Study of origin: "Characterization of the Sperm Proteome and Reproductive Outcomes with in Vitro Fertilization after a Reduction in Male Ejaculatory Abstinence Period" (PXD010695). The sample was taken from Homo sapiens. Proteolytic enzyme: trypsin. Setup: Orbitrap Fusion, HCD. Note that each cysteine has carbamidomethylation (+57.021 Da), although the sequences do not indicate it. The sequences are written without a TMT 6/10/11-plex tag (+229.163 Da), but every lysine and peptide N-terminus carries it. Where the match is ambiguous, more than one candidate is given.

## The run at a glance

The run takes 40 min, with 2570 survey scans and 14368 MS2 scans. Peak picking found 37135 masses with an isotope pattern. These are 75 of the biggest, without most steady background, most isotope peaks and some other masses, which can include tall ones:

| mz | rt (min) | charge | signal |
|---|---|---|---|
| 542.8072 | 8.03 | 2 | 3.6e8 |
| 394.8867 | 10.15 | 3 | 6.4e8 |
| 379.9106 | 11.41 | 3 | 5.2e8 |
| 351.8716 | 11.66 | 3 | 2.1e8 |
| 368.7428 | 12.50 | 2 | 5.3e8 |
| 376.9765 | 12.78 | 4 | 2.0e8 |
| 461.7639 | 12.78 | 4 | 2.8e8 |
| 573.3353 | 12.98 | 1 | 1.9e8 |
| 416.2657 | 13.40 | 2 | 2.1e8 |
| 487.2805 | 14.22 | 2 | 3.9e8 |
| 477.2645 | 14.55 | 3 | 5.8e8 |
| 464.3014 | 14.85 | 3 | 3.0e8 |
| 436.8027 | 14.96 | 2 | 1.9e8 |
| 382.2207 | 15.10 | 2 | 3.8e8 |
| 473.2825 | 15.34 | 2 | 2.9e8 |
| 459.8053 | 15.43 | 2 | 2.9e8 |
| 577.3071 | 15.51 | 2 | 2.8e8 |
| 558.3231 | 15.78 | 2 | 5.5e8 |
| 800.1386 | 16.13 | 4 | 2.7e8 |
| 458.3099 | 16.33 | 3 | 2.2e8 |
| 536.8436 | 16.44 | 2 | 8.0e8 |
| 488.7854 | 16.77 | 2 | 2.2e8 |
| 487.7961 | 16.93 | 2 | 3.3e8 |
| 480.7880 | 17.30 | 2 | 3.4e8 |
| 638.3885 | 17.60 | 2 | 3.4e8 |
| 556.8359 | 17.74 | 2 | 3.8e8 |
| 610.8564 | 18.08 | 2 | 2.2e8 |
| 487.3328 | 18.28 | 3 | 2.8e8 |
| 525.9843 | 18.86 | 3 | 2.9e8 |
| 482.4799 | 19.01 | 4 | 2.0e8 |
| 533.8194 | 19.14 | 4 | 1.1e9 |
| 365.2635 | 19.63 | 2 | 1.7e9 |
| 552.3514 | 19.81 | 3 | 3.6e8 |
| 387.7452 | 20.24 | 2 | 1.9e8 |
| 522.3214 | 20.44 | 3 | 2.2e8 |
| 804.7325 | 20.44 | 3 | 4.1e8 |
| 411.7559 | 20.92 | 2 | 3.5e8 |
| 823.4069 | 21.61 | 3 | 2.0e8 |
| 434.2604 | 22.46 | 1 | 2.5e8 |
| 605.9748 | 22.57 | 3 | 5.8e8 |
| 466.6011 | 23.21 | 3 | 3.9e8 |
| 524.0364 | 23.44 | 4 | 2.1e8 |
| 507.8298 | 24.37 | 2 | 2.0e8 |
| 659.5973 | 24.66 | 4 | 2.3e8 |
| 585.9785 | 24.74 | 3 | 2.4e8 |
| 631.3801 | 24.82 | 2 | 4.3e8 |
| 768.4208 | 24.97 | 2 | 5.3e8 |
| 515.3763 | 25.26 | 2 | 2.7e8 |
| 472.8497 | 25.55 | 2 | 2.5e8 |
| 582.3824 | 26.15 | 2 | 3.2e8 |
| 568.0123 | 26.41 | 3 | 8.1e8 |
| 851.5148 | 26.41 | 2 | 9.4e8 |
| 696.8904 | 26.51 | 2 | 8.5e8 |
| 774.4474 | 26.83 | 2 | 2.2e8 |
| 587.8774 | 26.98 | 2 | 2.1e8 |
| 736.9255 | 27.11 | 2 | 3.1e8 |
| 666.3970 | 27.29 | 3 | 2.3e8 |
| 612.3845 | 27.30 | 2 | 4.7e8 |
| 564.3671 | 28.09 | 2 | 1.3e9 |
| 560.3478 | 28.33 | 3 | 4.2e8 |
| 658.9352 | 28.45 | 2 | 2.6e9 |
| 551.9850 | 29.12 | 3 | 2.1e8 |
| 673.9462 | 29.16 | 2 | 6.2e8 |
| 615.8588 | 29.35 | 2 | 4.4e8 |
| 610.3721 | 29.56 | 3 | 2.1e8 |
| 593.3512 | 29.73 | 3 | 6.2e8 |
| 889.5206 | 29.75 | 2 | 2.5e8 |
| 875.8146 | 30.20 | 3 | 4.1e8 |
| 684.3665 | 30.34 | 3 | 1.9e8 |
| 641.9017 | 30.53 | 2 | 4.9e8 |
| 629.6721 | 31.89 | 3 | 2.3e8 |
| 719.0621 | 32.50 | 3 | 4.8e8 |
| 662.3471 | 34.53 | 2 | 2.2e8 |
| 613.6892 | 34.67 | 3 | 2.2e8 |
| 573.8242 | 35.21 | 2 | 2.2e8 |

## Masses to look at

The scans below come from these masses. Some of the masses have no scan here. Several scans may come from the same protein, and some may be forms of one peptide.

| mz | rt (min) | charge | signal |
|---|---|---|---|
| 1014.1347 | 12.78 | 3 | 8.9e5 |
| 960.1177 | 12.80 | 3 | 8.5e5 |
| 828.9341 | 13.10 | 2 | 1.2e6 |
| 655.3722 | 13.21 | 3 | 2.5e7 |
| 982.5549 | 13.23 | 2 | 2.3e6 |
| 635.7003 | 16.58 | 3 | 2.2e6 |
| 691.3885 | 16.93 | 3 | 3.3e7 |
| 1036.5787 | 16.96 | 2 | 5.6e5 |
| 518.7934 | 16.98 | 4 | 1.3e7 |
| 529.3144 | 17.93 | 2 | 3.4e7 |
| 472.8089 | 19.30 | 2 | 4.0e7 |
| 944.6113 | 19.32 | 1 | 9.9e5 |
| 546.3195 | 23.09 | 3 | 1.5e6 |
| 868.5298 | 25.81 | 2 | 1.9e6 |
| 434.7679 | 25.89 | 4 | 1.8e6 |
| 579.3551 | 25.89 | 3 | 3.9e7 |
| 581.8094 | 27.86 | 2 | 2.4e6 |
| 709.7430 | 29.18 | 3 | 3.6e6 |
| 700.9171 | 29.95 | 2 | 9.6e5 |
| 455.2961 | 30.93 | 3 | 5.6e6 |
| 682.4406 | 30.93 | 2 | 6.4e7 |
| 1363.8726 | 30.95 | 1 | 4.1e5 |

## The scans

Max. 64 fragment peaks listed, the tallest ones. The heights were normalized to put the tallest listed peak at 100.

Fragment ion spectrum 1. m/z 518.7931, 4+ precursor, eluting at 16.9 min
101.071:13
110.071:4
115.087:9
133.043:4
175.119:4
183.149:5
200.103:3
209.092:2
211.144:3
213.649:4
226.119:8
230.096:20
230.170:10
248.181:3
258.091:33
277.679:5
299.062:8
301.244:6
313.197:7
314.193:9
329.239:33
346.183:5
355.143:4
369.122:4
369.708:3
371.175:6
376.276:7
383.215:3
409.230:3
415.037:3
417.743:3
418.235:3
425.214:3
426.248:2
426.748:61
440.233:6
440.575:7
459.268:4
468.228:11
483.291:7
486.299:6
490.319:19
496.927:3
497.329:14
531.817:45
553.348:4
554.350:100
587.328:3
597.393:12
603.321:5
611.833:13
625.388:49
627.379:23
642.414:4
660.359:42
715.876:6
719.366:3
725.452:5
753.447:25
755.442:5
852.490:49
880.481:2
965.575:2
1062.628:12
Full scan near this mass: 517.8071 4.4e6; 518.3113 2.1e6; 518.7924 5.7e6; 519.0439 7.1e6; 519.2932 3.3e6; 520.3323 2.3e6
Candidate: VPAGAQPCPLPQHNK (prob. 0.99)
Fragment ions:
101.071:13 immonium Q
110.071:4 immonium H
115.087:9 unknown
133.043:4 immonium C(cam)
175.119:4 unknown
183.149:5 int. PL-CO
200.103:3 int. AQ
209.092:2 unknown
211.144:3 int. PL
213.649:4 unknown
226.119:8 int. QP
230.096:20 int. PC-CO
230.170:10 cleaved tag
248.181:3 unknown
258.091:33 int. PC
277.679:5 unknown
299.062:8 unknown
301.244:6 a1
313.197:7 unknown
314.193:9 y3++
329.239:33 b1
346.183:5 unknown
355.143:4 int. PCP
369.122:4 unknown
369.708:3 y4-NH3++
371.175:6 int. CPL
376.276:7 y1
383.215:3 unknown
409.230:3 unknown
415.037:3 unknown
417.743:3 unknown
418.235:3 y5-NH3++
425.214:3 int. PAGAQ
426.248:2 unknown
426.748:61 y5++
440.233:6 unknown
440.575:7 y9+++
459.268:4 unknown
468.228:11 int. PCPL
483.291:7 y6++
486.299:6 unknown
490.319:19 y2
496.927:3 unknown
497.329:14 b3
531.817:45 y7++
553.348:4 unknown
554.350:100 b4
587.328:3 unknown
597.393:12 a5
603.321:5 y8-NH3++
611.833:13 y8++
625.388:49 b5
627.379:23 y3
642.414:4 unknown
660.359:42 y9++
715.876:6 y10-NH3++
719.366:3 unknown
725.452:5 a6
753.447:25 b6
755.442:5 y4
852.490:49 y5
880.481:2 unknown
965.575:2 y6
1062.628:12 y7

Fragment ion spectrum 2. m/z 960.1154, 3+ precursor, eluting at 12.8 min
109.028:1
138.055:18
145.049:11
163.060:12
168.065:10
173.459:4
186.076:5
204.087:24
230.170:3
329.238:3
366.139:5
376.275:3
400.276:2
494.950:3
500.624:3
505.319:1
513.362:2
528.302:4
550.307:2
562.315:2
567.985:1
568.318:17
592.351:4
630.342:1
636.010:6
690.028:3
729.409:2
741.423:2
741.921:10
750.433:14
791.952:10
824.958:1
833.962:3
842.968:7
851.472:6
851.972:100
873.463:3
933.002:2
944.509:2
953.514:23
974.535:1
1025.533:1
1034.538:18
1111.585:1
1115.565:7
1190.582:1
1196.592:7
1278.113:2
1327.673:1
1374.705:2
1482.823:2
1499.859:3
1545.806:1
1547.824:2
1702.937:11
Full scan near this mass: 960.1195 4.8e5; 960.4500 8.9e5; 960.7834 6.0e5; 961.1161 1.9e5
Candidate: VALN[Glycan:HexNAc2Hex6]GSHSEK (prob. 0.90)
Fragment ions:
109.028:1 unknown
138.055:18 ox HexNAc fragment
145.049:11 unknown
163.060:12 unknown
168.065:10 ox HexNAc-2H2O
173.459:4 unknown
186.076:5 ox HexNAc-H2O
204.087:24 ox HexNAc
230.170:3 cleaved tag
329.238:3 b1
366.139:5 ox HexHexNAc
376.275:3 y1
400.276:2 b2
494.950:3 unknown
500.624:3 Y0+++
505.319:1 y2
513.362:2 b3
528.302:4 unknown
550.307:2 unknown
562.315:2 unknown
567.985:1 unknown
568.318:17 Y1+++
592.351:4 y3
630.342:1 unknown
636.010:6 Y2+++
690.028:3 Y3+++
729.409:2 y4
741.423:2 unknown
741.921:10 unknown
750.433:14 Y0++
791.952:10 unknown
824.958:1 unknown
833.962:3 unknown
842.968:7 unknown
851.472:6 unknown
851.972:100 Y1++
873.463:3 y6
933.002:2 unknown
944.509:2 unknown
953.514:23 Y2++
974.535:1 unknown
1025.533:1 unknown
1034.538:18 Y3++
1111.585:1 unknown
1115.565:7 Y4++
1190.582:1 unknown
1196.592:7 Y5++
1278.113:2 unknown
1327.673:1 unknown
1374.705:2 unknown
1482.823:2 unknown
1499.859:3 Y0
1545.806:1 unknown
1547.824:2 unknown
1702.937:11 Y1

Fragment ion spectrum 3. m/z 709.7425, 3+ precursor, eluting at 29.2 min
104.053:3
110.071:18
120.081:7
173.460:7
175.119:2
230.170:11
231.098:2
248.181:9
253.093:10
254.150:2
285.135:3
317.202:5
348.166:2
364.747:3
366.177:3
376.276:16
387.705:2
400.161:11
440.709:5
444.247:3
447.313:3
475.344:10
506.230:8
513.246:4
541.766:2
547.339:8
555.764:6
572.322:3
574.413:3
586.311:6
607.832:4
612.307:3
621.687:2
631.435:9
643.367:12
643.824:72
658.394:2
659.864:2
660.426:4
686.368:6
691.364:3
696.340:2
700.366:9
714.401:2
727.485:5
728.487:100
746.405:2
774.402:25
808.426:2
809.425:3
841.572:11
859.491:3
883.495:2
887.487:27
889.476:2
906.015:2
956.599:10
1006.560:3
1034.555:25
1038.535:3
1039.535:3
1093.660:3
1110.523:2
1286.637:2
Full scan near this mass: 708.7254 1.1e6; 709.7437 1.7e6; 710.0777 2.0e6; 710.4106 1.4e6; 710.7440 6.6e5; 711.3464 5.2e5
Candidate: SPGTAMIFHDIPGVVK (prob. 0.99)
Fragment ions:
104.053:3 immonium M
110.071:18 immonium H
120.081:7 immonium F
173.460:7 unknown
175.119:2 unknown
230.170:11 cleaved tag
231.098:2 unknown
248.181:9 unknown
253.093:10 int. HD
254.150:2 int. PGV
285.135:3 int. FH
317.202:5 b1
348.166:2 unknown
364.747:3 y5++
366.177:3 int. HDI
376.276:16 y1
387.705:2 unknown
400.161:11 int. FHD
440.709:5 unknown
444.247:3 unknown
447.313:3 unknown
475.344:10 y2
506.230:8 unknown
513.246:4 int. IFHD
541.766:2 unknown
547.339:8 unknown
555.764:6 unknown
572.322:3 b4
574.413:3 y3
586.311:6 b9++
607.832:4 unknown
612.307:3 unknown
621.687:2 unknown
631.435:9 y4
643.367:12 b5
643.824:72 b10++
658.394:2 unknown
659.864:2 unknown
660.426:4 unknown
686.368:6 unknown
691.364:3 b11-H2O++
696.340:2 unknown
700.366:9 b11++
714.401:2 unknown
727.485:5 unknown
728.487:100 y5
746.405:2 a6
774.402:25 b6
808.426:2 unknown
809.425:3 unknown
841.572:11 y6
859.491:3 a7
883.495:2 unknown
887.487:27 b7
889.476:2 unknown
906.015:2 y15++
956.599:10 y7
1006.560:3 a8
1034.555:25 b8
1038.535:3 unknown
1039.535:3 unknown
1093.660:3 y8
1110.523:2 unknown
1286.637:2 b10

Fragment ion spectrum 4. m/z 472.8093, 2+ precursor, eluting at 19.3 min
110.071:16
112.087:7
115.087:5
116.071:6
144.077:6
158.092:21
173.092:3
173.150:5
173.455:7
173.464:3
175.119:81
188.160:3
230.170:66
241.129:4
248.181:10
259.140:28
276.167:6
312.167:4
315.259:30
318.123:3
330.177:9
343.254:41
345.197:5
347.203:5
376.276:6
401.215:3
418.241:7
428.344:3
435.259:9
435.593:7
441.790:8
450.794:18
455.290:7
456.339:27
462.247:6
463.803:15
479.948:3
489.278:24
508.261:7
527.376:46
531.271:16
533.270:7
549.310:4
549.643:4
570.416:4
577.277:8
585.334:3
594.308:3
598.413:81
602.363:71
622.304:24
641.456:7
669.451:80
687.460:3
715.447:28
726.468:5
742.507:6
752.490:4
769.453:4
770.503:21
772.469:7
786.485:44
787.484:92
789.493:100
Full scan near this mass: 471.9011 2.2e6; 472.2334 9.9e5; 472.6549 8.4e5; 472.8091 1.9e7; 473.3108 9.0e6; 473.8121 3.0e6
Candidate: ILAAATR (prob. 0.99)
Fragment ions:
110.071:16 unknown
112.087:7 immonium R-NH3
115.087:5 unknown
116.071:6 unknown
144.077:6 unknown
158.092:21 y1-NH3
173.092:3 int. AT
173.150:5 unknown
173.455:7 unknown
173.464:3 unknown
175.119:81 y1
188.160:3 unknown
230.170:66 cleaved tag
241.129:4 unknown
248.181:10 unknown
259.140:28 y2-NH3
276.167:6 y2
312.167:4 unknown
315.259:30 a1
318.123:3 unknown
330.177:9 y3-NH3
343.254:41 b1
345.197:5 unknown
347.203:5 y3
376.276:6 unknown
401.215:3 y4-NH3
418.241:7 y4
428.344:3 a2
435.259:9 unknown
435.593:7 unknown
441.790:8 unknown
450.794:18 unknown
455.290:7 unknown
456.339:27 b2
462.247:6 unknown
463.803:15 p-H2O++
479.948:3 unknown
489.278:24 y5
508.261:7 unknown
527.376:46 b3
531.271:16 unknown
533.270:7 unknown
549.310:4 unknown
549.643:4 unknown
570.416:4 a4
577.277:8 unknown
585.334:3 y6-NH3
594.308:3 unknown
598.413:81 b4
602.363:71 y6
622.304:24 unknown
641.456:7 a5
669.451:80 b5
687.460:3 unknown
715.447:28 unknown
726.468:5 unknown
742.507:6 a6
752.490:4 b6-H2O
769.453:4 unknown
770.503:21 b6
772.469:7 unknown
786.485:44 unknown
787.484:92 unknown
789.493:100 unknown

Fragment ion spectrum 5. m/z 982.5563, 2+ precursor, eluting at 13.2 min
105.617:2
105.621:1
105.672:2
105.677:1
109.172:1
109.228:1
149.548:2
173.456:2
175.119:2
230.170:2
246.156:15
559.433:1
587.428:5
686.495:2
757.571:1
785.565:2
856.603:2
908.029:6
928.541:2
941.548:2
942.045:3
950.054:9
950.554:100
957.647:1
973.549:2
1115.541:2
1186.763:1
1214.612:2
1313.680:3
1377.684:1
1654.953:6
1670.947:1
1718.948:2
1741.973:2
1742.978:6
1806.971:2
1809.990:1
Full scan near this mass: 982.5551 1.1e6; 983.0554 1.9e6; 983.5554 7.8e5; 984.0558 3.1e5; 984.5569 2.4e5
Candidate: KVVATTQM[Oxidation]QAADAR (prob. 0.99)
Fragment ions:
105.617:2 unknown
105.621:1 unknown
105.672:2 unknown
105.677:1 unknown
109.172:1 unknown
109.228:1 unknown
149.548:2 unknown
173.456:2 unknown
175.119:2 y1
230.170:2 cleaved tag
246.156:15 y2
559.433:1 a1
587.428:5 b1
686.495:2 b2
757.571:1 a3
785.565:2 b3
856.603:2 b4
908.029:6 unknown
928.541:2 unknown
941.548:2 unknown
942.045:3 unknown
950.054:9 unknown
950.554:100 p-CH4SO++
957.647:1 b5
973.549:2 p-H2O++
1115.541:2 y11-CH4SO
1186.763:1 b7
1214.612:2 y12-CH4SO
1313.680:3 y13-CH4SO
1377.684:1 y13
1654.953:6 b12-CH4SO
1670.947:1 unknown
1718.948:2 b12
1741.973:2 unknown
1742.978:6 unknown
1806.971:2 unknown
1809.990:1 unknown

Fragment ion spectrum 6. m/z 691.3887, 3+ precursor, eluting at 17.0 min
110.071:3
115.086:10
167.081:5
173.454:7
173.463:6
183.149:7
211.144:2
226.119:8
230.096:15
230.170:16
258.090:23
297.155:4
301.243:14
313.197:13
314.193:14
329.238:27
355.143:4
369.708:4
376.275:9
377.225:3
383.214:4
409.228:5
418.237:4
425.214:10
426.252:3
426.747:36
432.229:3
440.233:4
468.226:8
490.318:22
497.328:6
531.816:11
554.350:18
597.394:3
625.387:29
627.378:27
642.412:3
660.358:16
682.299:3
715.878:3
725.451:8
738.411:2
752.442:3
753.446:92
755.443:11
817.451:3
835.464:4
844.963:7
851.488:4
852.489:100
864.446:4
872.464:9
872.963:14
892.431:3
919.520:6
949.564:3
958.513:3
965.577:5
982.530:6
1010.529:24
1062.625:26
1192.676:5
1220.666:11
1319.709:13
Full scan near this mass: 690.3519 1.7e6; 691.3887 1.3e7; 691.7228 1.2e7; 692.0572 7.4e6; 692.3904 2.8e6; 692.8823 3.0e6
Same neutral mass as scan 1, in a different charge state and at about the same time. Shared peaks include scan 1's y3++, y4, y5, y5++, y6, y7, y7++ and y9++.
Candidate: VPAGAQPCPLPQHNK (prob. 0.99)
Fragment ions:
110.071:3 immonium H
115.086:10 unknown
167.081:5 unknown
173.454:7 unknown
173.463:6 unknown
183.149:7 int. PL-CO
211.144:2 int. PL
226.119:8 int. QP
230.096:15 int. PC-CO
230.170:16 cleaved tag
258.090:23 int. PC
297.155:4 int. AQP
301.243:14 a1
313.197:13 unknown
314.193:14 y3++
329.238:27 b1
355.143:4 int. PCP
369.708:4 y4-NH3++
376.275:9 y1
377.225:3 unknown
383.214:4 unknown
409.228:5 unknown
418.237:4 y5-NH3++
425.214:10 int. PAGAQ
426.252:3 unknown
426.747:36 y5++
432.229:3 unknown
440.233:4 unknown
468.226:8 int. PCPL
490.318:22 y2
497.328:6 b3
531.816:11 y7++
554.350:18 b4
597.394:3 a5
625.387:29 b5
627.378:27 y3
642.412:3 unknown
660.358:16 y9++
682.299:3 unknown
715.878:3 y10-NH3++
725.451:8 a6
738.411:2 y4-NH3
752.442:3 unknown
753.446:92 b6
755.443:11 y4
817.451:3 unknown
835.464:4 y5-NH3
844.963:7 unknown
851.488:4 unknown
852.489:100 y5
864.446:4 unknown
872.464:9 y14++
872.963:14 y14++ isotope
892.431:3 unknown
919.520:6 unknown
949.564:3 unknown
958.513:3 unknown
965.577:5 y6
982.530:6 a8
1010.529:24 b8
1062.625:26 y7
1192.676:5 a10
1220.666:11 b10
1319.709:13 y9

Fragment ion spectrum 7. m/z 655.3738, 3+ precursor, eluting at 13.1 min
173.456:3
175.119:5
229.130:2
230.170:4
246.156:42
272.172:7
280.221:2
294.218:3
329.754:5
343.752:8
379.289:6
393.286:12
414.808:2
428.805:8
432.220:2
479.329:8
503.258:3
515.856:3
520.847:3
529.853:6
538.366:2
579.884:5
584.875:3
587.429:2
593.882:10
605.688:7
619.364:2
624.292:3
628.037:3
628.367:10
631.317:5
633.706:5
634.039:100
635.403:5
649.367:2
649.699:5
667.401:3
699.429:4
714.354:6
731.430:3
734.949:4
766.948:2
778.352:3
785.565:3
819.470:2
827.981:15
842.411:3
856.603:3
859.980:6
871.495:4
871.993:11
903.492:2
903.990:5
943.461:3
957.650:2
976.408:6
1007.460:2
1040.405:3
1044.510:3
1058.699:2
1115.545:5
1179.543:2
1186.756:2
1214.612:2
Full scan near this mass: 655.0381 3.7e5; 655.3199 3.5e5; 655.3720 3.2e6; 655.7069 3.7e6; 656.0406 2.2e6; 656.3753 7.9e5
Same neutral mass as scan 5, at another charge and at about the same time. The peaks in common include scan 5's b1, b3, b4, b5, b7, y1 and y2.
Candidate: KVVATTQM[Oxidation]QAADAR (prob. 0.99)
Fragment ions:
173.456:3 unknown
175.119:5 y1
229.130:2 y2-NH3
230.170:4 cleaved tag
246.156:42 y2
272.172:7 unknown
280.221:2 unknown
294.218:3 b1++
329.754:5 unknown
343.752:8 b2++
379.289:6 unknown
393.286:12 b3++
414.808:2 unknown
428.805:8 b4++
432.220:2 y4
479.329:8 b5++
503.258:3 y5
515.856:3 unknown
520.847:3 b6-H2O++
529.853:6 b6++
538.366:2 unknown
579.884:5 unknown
584.875:3 b7-H2O++
587.429:2 b1
593.882:10 b7++
605.688:7 unknown
619.364:2 unknown
624.292:3 unknown
628.037:3 unknown
628.367:10 unknown
631.317:5 y6
633.706:5 unknown
634.039:100 p-CH4SO+++
635.403:5 unknown
649.367:2 p-H2O+++
649.699:5 p-NH3+++
667.401:3 b8++
699.429:4 unknown
714.354:6 y7-CH4SO
731.430:3 b9++
734.949:4 unknown
766.948:2 b10++
778.352:3 y7
785.565:3 b3
819.470:2 unknown
827.981:15 unknown
842.411:3 y8-CH4SO
856.603:3 b4
859.980:6 b12++
871.495:4 unknown
871.993:11 unknown
903.492:2 unknown
903.990:5 unknown
943.461:3 y9-CH4SO
957.650:2 b5
976.408:6 unknown
1007.460:2 y9
1040.405:3 unknown
1044.510:3 y10-CH4SO
1058.699:2 b6
1115.545:5 y11-CH4SO
1179.543:2 y11
1186.756:2 b7
1214.612:2 y12-CH4SO

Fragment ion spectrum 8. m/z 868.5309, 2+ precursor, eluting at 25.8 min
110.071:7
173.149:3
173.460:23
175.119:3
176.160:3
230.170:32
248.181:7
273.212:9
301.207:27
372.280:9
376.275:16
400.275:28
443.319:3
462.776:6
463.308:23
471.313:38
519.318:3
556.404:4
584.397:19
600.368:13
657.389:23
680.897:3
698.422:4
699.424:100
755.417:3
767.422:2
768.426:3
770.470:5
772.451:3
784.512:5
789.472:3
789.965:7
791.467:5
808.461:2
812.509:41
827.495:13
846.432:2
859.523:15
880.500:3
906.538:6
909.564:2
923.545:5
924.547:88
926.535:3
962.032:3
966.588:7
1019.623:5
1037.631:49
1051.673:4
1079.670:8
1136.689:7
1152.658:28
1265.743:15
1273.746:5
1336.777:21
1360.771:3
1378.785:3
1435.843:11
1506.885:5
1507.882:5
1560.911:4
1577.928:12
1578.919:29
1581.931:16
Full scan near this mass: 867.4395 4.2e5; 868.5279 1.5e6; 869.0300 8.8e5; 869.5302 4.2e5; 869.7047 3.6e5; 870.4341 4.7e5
Candidate: AVAIDLPGLGHSK (prob. 0.99)
Fragment ions:
110.071:7 immonium H
173.149:3 unknown
173.460:23 unknown
175.119:3 unknown
176.160:3 unknown
230.170:32 cleaved tag
248.181:7 unknown
273.212:9 a1
301.207:27 b1
372.280:9 a2
376.275:16 y1
400.275:28 b2
443.319:3 a3
462.776:6 y7++
463.308:23 y2
471.313:38 b3
519.318:3 y8++
556.404:4 a4
584.397:19 b4
600.368:13 y3
657.389:23 y4
680.897:3 b12++
698.422:4 unknown
699.424:100 b5
755.417:3 unknown
767.422:2 unknown
768.426:3 unknown
770.470:5 y5
772.451:3 unknown
784.512:5 a6
789.472:3 unknown
789.965:7 unknown
791.467:5 unknown
808.461:2 unknown
812.509:41 b6
827.495:13 y6
846.432:2 unknown
859.523:15 p-H2O++
880.500:3 unknown
906.538:6 y7-H2O
909.564:2 b7
923.545:5 unknown
924.547:88 y7
926.535:3 unknown
962.032:3 unknown
966.588:7 b8
1019.623:5 y8-H2O
1037.631:49 y8
1051.673:4 a9
1079.670:8 b9
1136.689:7 b10
1152.658:28 y9
1265.743:15 y10
1273.746:5 b11
1336.777:21 y11
1360.771:3 b12
1378.785:3 unknown
1435.843:11 y12
1506.885:5 unknown
1507.882:5 unknown
1560.911:4 unknown
1577.928:12 unknown
1578.919:29 unknown
1581.931:16 unknown

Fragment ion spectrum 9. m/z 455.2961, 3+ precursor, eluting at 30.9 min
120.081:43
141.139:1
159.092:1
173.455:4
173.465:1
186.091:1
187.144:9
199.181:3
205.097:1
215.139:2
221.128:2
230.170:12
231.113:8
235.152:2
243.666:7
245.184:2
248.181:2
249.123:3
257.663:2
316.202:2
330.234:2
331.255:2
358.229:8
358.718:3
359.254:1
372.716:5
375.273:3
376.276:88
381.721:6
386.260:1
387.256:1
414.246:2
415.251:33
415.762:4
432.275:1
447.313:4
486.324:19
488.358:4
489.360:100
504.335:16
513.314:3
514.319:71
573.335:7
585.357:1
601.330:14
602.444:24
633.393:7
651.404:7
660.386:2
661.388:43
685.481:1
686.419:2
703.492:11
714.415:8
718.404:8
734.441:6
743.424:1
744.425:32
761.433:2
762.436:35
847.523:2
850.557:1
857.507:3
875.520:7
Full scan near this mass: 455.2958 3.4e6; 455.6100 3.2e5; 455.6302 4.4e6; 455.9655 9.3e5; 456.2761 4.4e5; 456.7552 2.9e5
Candidate: QGVFTLLK (prob. 0.99)
Fragment ions:
120.081:43 immonium F
141.139:1 unknown
159.092:1 unknown
173.455:4 unknown
173.465:1 unknown
186.091:1 unknown
187.144:9 int. TL-CO
199.181:3 unknown
205.097:1 unknown
215.139:2 int. TL
221.128:2 int. FT-CO
230.170:12 cleaved tag
231.113:8 int. FT-H2O
235.152:2 unknown
243.666:7 unknown
245.184:2 y2++
248.181:2 unknown
249.123:3 int. FT
257.663:2 unknown
316.202:2 unknown
330.234:2 a1
331.255:2 unknown
358.229:8 b1
358.718:3 unknown
359.254:1 y1-NH3
372.716:5 unknown
375.273:3 unknown
376.276:88 y1
381.721:6 unknown
386.260:1 unknown
387.256:1 a2
414.246:2 unknown
415.251:33 b2
415.762:4 unknown
432.275:1 unknown
447.313:4 unknown
486.324:19 a3
488.358:4 unknown
489.360:100 y2
504.335:16 unknown
513.314:3 unknown
514.319:71 b3
573.335:7 unknown
585.357:1 unknown
601.330:14 unknown
602.444:24 y3
633.393:7 a4
651.404:7 unknown
660.386:2 unknown
661.388:43 b4
685.481:1 y4-H2O
686.419:2 unknown
703.492:11 y4
714.415:8 unknown
718.404:8 unknown
734.441:6 a5
743.424:1 unknown
744.425:32 b5-H2O
761.433:2 unknown
762.436:35 b5
847.523:2 a6
850.557:1 y5
857.507:3 b6-H2O
875.520:7 b6
Another precursor seems to contribute: GAGWLFGAK [z=3] - 447.313 [y2], 504.335 [y3], 601.330 [b4], 651.404 [y4], 714.415 [b5]

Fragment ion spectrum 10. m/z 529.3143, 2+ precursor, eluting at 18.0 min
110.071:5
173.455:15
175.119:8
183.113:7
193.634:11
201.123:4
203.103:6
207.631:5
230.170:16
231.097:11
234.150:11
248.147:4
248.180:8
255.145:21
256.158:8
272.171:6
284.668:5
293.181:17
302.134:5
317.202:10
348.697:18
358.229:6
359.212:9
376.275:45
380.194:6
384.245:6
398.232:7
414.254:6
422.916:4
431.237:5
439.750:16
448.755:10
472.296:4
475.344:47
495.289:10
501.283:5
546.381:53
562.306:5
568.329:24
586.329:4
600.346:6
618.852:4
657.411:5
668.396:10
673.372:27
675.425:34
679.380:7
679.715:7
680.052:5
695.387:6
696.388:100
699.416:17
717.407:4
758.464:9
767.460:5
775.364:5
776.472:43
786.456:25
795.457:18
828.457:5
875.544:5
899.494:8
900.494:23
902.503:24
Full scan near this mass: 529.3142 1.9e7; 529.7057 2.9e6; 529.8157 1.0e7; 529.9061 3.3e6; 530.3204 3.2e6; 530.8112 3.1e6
Candidate: EISNLPR (prob. 0.95)
Fragment ions:
110.071:5 unknown
173.455:15 unknown
175.119:8 y1
183.113:7 unknown
193.634:11 unknown
201.123:4 unknown
203.103:6 unknown
207.631:5 unknown
230.170:16 cleaved tag
231.097:11 unknown
234.150:11 unknown
248.147:4 unknown
248.180:8 unknown
255.145:21 y2-NH3
256.158:8 unknown
272.171:6 y2
284.668:5 unknown
293.181:17 unknown
302.134:5 unknown
317.202:10 unknown
348.697:18 unknown
358.229:6 unknown
359.212:9 b1
376.275:45 unknown
380.194:6 unknown
384.245:6 unknown
398.232:7 unknown
414.254:6 unknown
422.916:4 unknown
431.237:5 unknown
439.750:16 unknown
448.755:10 unknown
472.296:4 b2
475.344:47 unknown
495.289:10 unknown
501.283:5 unknown
546.381:53 unknown
562.306:5 unknown
568.329:24 unknown
586.329:4 y5
600.346:6 unknown
618.852:4 unknown
657.411:5 unknown
668.396:10 unknown
673.372:27 b4
675.425:34 unknown
679.380:7 unknown
679.715:7 unknown
680.052:5 unknown
695.387:6 unknown
696.388:100 unknown
699.416:17 y6
717.407:4 unknown
758.464:9 a5
767.460:5 unknown
775.364:5 unknown
776.472:43 unknown
786.456:25 b5
795.457:18 unknown
828.457:5 unknown
875.544:5 unknown
899.494:8 unknown
900.494:23 unknown
902.503:24 unknown

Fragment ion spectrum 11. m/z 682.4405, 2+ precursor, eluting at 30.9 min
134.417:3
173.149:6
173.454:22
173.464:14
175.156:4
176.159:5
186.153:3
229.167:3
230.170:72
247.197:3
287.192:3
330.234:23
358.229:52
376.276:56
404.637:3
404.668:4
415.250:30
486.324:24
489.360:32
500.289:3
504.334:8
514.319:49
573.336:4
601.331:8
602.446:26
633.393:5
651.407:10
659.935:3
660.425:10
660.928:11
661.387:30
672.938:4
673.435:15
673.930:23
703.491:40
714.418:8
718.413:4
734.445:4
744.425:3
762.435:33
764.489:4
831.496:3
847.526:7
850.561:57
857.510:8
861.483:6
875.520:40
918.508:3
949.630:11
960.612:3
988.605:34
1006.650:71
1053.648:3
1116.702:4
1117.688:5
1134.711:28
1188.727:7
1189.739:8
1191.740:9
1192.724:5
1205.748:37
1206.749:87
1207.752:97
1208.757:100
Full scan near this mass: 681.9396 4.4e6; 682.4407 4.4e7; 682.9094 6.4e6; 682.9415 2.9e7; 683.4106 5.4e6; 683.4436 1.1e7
The same neutral mass as scan 9, in a different charge state and at about the same time. Recurring here: scan 9's b4, b5, b6, y1, y2, y3, y4 and y5.
Candidate: QGVFTLLK (prob. 0.99)
Fragment ions:
134.417:3 unknown
173.149:6 unknown
173.454:22 unknown
173.464:14 unknown
175.156:4 unknown
176.159:5 unknown
186.153:3 unknown
229.167:3 unknown
230.170:72 cleaved tag
247.197:3 unknown
287.192:3 unknown
330.234:23 a1
358.229:52 b1
376.276:56 y1
404.637:3 unknown
404.668:4 unknown
415.250:30 b2
486.324:24 a3
489.360:32 y2
500.289:3 unknown
504.334:8 unknown
514.319:49 b3
573.336:4 unknown
601.331:8 unknown
602.446:26 y3
633.393:5 a4
651.407:10 unknown
659.935:3 unknown
660.425:10 unknown
660.928:11 unknown
661.387:30 b4
672.938:4 unknown
673.435:15 p-H2O++
673.930:23 p-NH3++
703.491:40 y4
714.418:8 unknown
718.413:4 unknown
734.445:4 a5
744.425:3 b5-H2O
762.435:33 b5
764.489:4 unknown
831.496:3 unknown
847.526:7 a6
850.561:57 y5
857.510:8 b6-H2O
861.483:6 unknown
875.520:40 b6
918.508:3 unknown
949.630:11 y6
960.612:3 a7
988.605:34 b7
1006.650:71 y7
1053.648:3 unknown
1116.702:4 unknown
1117.688:5 unknown
1134.711:28 unknown
1188.727:7 unknown
1189.739:8 unknown
1191.740:9 unknown
1192.724:5 unknown
1205.748:37 unknown
1206.749:87 unknown
1207.752:97 unknown
1208.757:100 unknown
Another precursor seems to contribute: GAGWLFGAK [z=2] - 504.334 [y3], 601.331 [b4], 651.407 [y4], 714.418 [b5], 764.489 [y5], 861.483 [b6], 918.508 [b7]

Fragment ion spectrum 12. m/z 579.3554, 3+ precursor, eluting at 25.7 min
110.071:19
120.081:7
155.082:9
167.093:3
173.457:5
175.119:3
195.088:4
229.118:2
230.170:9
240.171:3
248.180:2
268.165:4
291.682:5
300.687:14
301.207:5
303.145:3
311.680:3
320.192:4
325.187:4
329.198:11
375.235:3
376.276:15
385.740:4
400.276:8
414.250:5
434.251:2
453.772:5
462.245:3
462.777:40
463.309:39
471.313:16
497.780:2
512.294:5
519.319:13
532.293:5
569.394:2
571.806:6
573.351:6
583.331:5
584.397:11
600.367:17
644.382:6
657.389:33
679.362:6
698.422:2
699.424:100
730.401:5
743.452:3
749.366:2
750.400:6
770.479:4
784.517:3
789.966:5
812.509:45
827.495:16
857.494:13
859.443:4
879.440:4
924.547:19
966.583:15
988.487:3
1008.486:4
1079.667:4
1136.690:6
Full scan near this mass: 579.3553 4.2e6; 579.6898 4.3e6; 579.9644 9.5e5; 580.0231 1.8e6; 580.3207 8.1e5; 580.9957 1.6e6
The same neutral mass as scan 8, in a different charge state and at about the same time. The peaks in common include that scan's y2, y3, y4, y5, y6, y7, y7++ and y8++.
Candidate: AVAIDLPGLGHSK (prob. 0.99)
Fragment ions:
110.071:19 immonium H
120.081:7 unknown
155.082:9 int. PG
167.093:3 int. GH-CO
173.457:5 unknown
175.119:3 unknown
195.088:4 int. GH
229.118:2 int. ID
230.170:9 cleaved tag
240.171:3 unknown
248.180:2 unknown
268.165:4 int. LPG
291.682:5 y3-H2O++
300.687:14 y3++
301.207:5 b1
303.145:3 unknown
311.680:3 unknown
320.192:4 y4-H2O++
325.187:4 int. PGLG
329.198:11 y4++
375.235:3 unknown
376.276:15 y1
385.740:4 y5++
400.276:8 b2
414.250:5 y6++
434.251:2 unknown
453.772:5 y7-H2O++
462.245:3 int. PGLGH
462.777:40 y7++
463.309:39 y2
471.313:16 b3
497.780:2 unknown
512.294:5 unknown
519.319:13 y8++
532.293:5 unknown
569.394:2 unknown
571.806:6 unknown
573.351:6 p-H2O+++
583.331:5 unknown
584.397:11 b4
600.367:17 y3
644.382:6 unknown
657.389:33 y4
679.362:6 unknown
698.422:2 unknown
699.424:100 b5
730.401:5 unknown
743.452:3 unknown
749.366:2 unknown
750.400:6 unknown
770.479:4 y5
784.517:3 a6
789.966:5 unknown
812.509:45 b6
827.495:16 y6
857.494:13 unknown
859.443:4 unknown
879.440:4 unknown
924.547:19 y7
966.583:15 b8
988.487:3 unknown
1008.486:4 unknown
1079.667:4 b9
1136.690:6 b10

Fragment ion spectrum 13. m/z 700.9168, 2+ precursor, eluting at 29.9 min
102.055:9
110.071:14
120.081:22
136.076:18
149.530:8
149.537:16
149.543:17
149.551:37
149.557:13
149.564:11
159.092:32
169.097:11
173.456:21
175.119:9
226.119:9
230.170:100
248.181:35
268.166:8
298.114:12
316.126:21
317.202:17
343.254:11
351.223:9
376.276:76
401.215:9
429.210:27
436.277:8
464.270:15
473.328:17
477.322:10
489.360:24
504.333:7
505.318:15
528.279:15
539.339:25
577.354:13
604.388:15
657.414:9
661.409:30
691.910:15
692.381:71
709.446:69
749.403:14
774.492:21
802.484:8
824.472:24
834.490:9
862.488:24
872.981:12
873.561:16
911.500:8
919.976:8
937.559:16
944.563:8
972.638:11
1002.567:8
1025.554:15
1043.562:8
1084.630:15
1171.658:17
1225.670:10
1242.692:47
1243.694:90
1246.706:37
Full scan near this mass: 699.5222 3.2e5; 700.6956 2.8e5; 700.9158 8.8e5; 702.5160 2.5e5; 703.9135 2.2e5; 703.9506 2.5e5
Candidate: SFLDGIYK (prob. 0.99)
Fragment ions:
102.055:9 unknown
110.071:14 unknown
120.081:22 immonium F
136.076:18 immonium Y
149.530:8 unknown
149.537:16 unknown
149.543:17 unknown
149.551:37 unknown
149.557:13 unknown
149.564:11 unknown
159.092:32 unknown
169.097:11 unknown
173.456:21 unknown
175.119:9 unknown
226.119:9 unknown
230.170:100 cleaved tag
248.181:35 unknown
268.166:8 unknown
298.114:12 unknown
316.126:21 unknown
317.202:17 b1
343.254:11 unknown
351.223:9 unknown
376.276:76 y1
401.215:9 unknown
429.210:27 unknown
436.277:8 a2
464.270:15 b2
473.328:17 unknown
477.322:10 unknown
489.360:24 unknown
504.333:7 unknown
505.318:15 unknown
528.279:15 unknown
539.339:25 y2
577.354:13 b3
604.388:15 unknown
657.414:9 unknown
661.409:30 unknown
691.910:15 p-H2O++
692.381:71 b4
709.446:69 y4
749.403:14 b5
774.492:21 unknown
802.484:8 unknown
824.472:24 y5
834.490:9 a6
862.488:24 b6
872.981:12 unknown
873.561:16 unknown
911.500:8 unknown
919.976:8 unknown
937.559:16 y6
944.563:8 unknown
972.638:11 unknown
1002.567:8 unknown
1025.554:15 b7
1043.562:8 unknown
1084.630:15 y7
1171.658:17 unknown
1225.670:10 unknown
1242.692:47 unknown
1243.694:90 unknown
1246.706:37 unknown

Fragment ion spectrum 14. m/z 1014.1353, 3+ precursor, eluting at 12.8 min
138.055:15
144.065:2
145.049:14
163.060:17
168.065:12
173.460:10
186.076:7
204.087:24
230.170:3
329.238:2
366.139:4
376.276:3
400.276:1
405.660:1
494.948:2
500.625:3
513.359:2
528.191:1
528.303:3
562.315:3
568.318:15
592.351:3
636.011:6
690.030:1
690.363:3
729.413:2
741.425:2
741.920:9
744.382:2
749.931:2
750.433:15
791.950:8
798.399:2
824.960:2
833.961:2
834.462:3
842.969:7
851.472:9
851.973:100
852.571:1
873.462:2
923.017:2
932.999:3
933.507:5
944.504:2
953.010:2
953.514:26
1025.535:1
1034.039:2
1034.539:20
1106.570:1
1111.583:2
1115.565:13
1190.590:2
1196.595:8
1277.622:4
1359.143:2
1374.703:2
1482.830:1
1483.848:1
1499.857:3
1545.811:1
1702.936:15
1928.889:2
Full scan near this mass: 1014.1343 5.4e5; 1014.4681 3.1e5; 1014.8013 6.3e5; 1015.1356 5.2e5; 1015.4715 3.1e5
Candidate: VALN[Glycan:HexNAc2Hex7]GSHSEK (prob. 0.90)
Fragment ions:
138.055:15 ox HexNAc fragment
144.065:2 ox HexNAc fragment
145.049:14 unknown
163.060:17 unknown
168.065:12 ox HexNAc-2H2O
173.460:10 unknown
186.076:7 ox HexNAc-H2O
204.087:24 ox HexNAc
230.170:3 cleaved tag
329.238:2 b1
366.139:4 ox HexHexNAc
376.276:3 y1
400.276:1 b2
405.660:1 unknown
494.948:2 unknown
500.625:3 Y0+++
513.359:2 b3
528.191:1 ox Hex2HexNAc
528.303:3 unknown
562.315:3 unknown
568.318:15 Y1+++
592.351:3 y3
636.011:6 Y2+++
690.030:1 Y3+++
690.363:3 Y3+++ isotope
729.413:2 y4
741.425:2 unknown
741.920:9 unknown
744.382:2 unknown
749.931:2 unknown
750.433:15 Y0++
791.950:8 unknown
798.399:2 unknown
824.960:2 unknown
833.961:2 unknown
834.462:3 unknown
842.969:7 unknown
851.472:9 unknown
851.973:100 Y1++
852.571:1 unknown
873.462:2 y6
923.017:2 unknown
932.999:3 unknown
933.507:5 unknown
944.504:2 unknown
953.010:2 unknown
953.514:26 Y2++
1025.535:1 unknown
1034.039:2 unknown
1034.539:20 Y3++
1106.570:1 b9-H2O
1111.583:2 unknown
1115.565:13 Y4++
1190.590:2 unknown
1196.595:8 Y5++
1277.622:4 unknown
1359.143:2 unknown
1374.703:2 unknown
1482.830:1 unknown
1483.848:1 unknown
1499.857:3 Y0
1545.811:1 unknown
1702.936:15 Y1
1928.889:2 unknown

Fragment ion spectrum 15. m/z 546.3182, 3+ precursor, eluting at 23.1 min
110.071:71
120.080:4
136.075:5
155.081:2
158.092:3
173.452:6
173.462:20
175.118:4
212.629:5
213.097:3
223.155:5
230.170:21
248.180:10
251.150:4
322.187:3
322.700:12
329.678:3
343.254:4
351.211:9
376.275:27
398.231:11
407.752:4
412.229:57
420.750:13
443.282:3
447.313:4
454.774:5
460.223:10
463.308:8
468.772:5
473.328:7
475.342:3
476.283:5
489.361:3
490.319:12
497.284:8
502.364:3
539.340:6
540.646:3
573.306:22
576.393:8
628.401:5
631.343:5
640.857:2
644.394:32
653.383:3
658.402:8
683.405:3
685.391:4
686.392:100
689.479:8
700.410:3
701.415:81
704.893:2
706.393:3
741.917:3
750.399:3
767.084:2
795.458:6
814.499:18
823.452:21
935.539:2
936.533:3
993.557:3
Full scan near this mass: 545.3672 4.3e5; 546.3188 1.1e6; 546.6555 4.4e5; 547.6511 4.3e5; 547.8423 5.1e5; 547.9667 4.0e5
Candidate: DDLLHIGPGNK (prob. 0.99)
Fragment ions:
110.071:71 immonium H
120.080:4 unknown
136.075:5 unknown
155.081:2 int. GP
158.092:3 unknown
173.452:6 unknown
173.462:20 unknown
175.118:4 unknown
212.629:5 unknown
213.097:3 unknown
223.155:5 int. LH-CO
230.170:21 cleaved tag
248.180:10 unknown
251.150:4 int. LH
322.187:3 unknown
322.700:12 y4++
329.678:3 unknown
343.254:4 unknown
351.211:9 y5++
376.275:27 y1
398.231:11 unknown
407.752:4 y6++
412.229:57 b5++
420.750:13 unknown
443.282:3 unknown
447.313:4 unknown
454.774:5 unknown
460.223:10 b2
463.308:8 unknown
468.772:5 b6++
473.328:7 unknown
475.342:3 unknown
476.283:5 y7++
489.361:3 unknown
490.319:12 y2
497.284:8 b7++
502.364:3 unknown
539.340:6 unknown
540.646:3 p-NH3+++
573.306:22 b3
576.393:8 unknown
628.401:5 unknown
631.343:5 b10++
640.857:2 unknown
644.394:32 y4
653.383:3 unknown
658.402:8 a4
683.405:3 unknown
685.391:4 unknown
686.392:100 b4
689.479:8 unknown
700.410:3 unknown
701.415:81 y5
704.893:2 unknown
706.393:3 unknown
741.917:3 unknown
750.399:3 unknown
767.084:2 unknown
795.458:6 a5
814.499:18 y6
823.452:21 b5
935.539:2 unknown
936.533:3 b6
993.557:3 b7

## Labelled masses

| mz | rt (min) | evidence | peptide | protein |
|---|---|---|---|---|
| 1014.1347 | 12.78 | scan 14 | VALN[Glycan:HexNAc2Hex7]GSHSEK | NUP210L |
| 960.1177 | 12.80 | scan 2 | VALN[Glycan:HexNAc2Hex6]GSHSEK | NUP210L |
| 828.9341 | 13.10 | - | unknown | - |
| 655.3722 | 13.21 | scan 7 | KVVATTQM[Oxidation]QAADAR | ANPEP |
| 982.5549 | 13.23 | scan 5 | KVVATTQM[Oxidation]QAADAR | ANPEP |
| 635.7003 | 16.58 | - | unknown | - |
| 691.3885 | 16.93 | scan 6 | VPAGAQPCPLPQHNK | NUP210L |
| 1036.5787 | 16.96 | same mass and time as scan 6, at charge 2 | VPAGAQPCPLPQHNK | NUP210L |
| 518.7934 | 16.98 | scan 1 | VPAGAQPCPLPQHNK | NUP210L |
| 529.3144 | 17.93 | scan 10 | EISNLPR | NUP210L |
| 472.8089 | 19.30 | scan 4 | ILAAATR | NUP210L |
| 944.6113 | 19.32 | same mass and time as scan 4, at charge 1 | ILAAATR | NUP210L |
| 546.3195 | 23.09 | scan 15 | DDLLHIGPGNK | NUP210L |
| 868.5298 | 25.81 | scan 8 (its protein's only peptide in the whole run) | AVAIDLPGLGHSK | ABHD14B (rests on one peptide) |
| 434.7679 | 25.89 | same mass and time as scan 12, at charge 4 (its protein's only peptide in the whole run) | AVAIDLPGLGHSK | ABHD14B (rests on one peptide) |
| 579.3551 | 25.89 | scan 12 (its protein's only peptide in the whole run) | AVAIDLPGLGHSK | ABHD14B (rests on one peptide) |
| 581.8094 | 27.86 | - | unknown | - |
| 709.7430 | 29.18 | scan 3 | SPGTAMIFHDIPGVVK | NUP210L |
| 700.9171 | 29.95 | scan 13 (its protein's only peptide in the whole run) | SFLDGIYK | MTMR12 (rests on one peptide) |
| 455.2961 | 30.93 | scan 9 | QGVFTLLK | NUP210L |
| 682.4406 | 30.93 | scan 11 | QGVFTLLK | NUP210L |
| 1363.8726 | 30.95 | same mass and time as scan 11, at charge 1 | QGVFTLLK | NUP210L |

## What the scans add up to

- Scans 1, 2, 3, 4, 6, 9, 10, 11, 14 and 15: 7 peptides of Nuclear pore membrane glycoprotein 210-like (NUP210L, Q5VU65). These scans cover residues 301-310, 598-605, 771-785, 882-888, 1176-1182, 1434-1444 and 1532-1547 of its 1888 residues.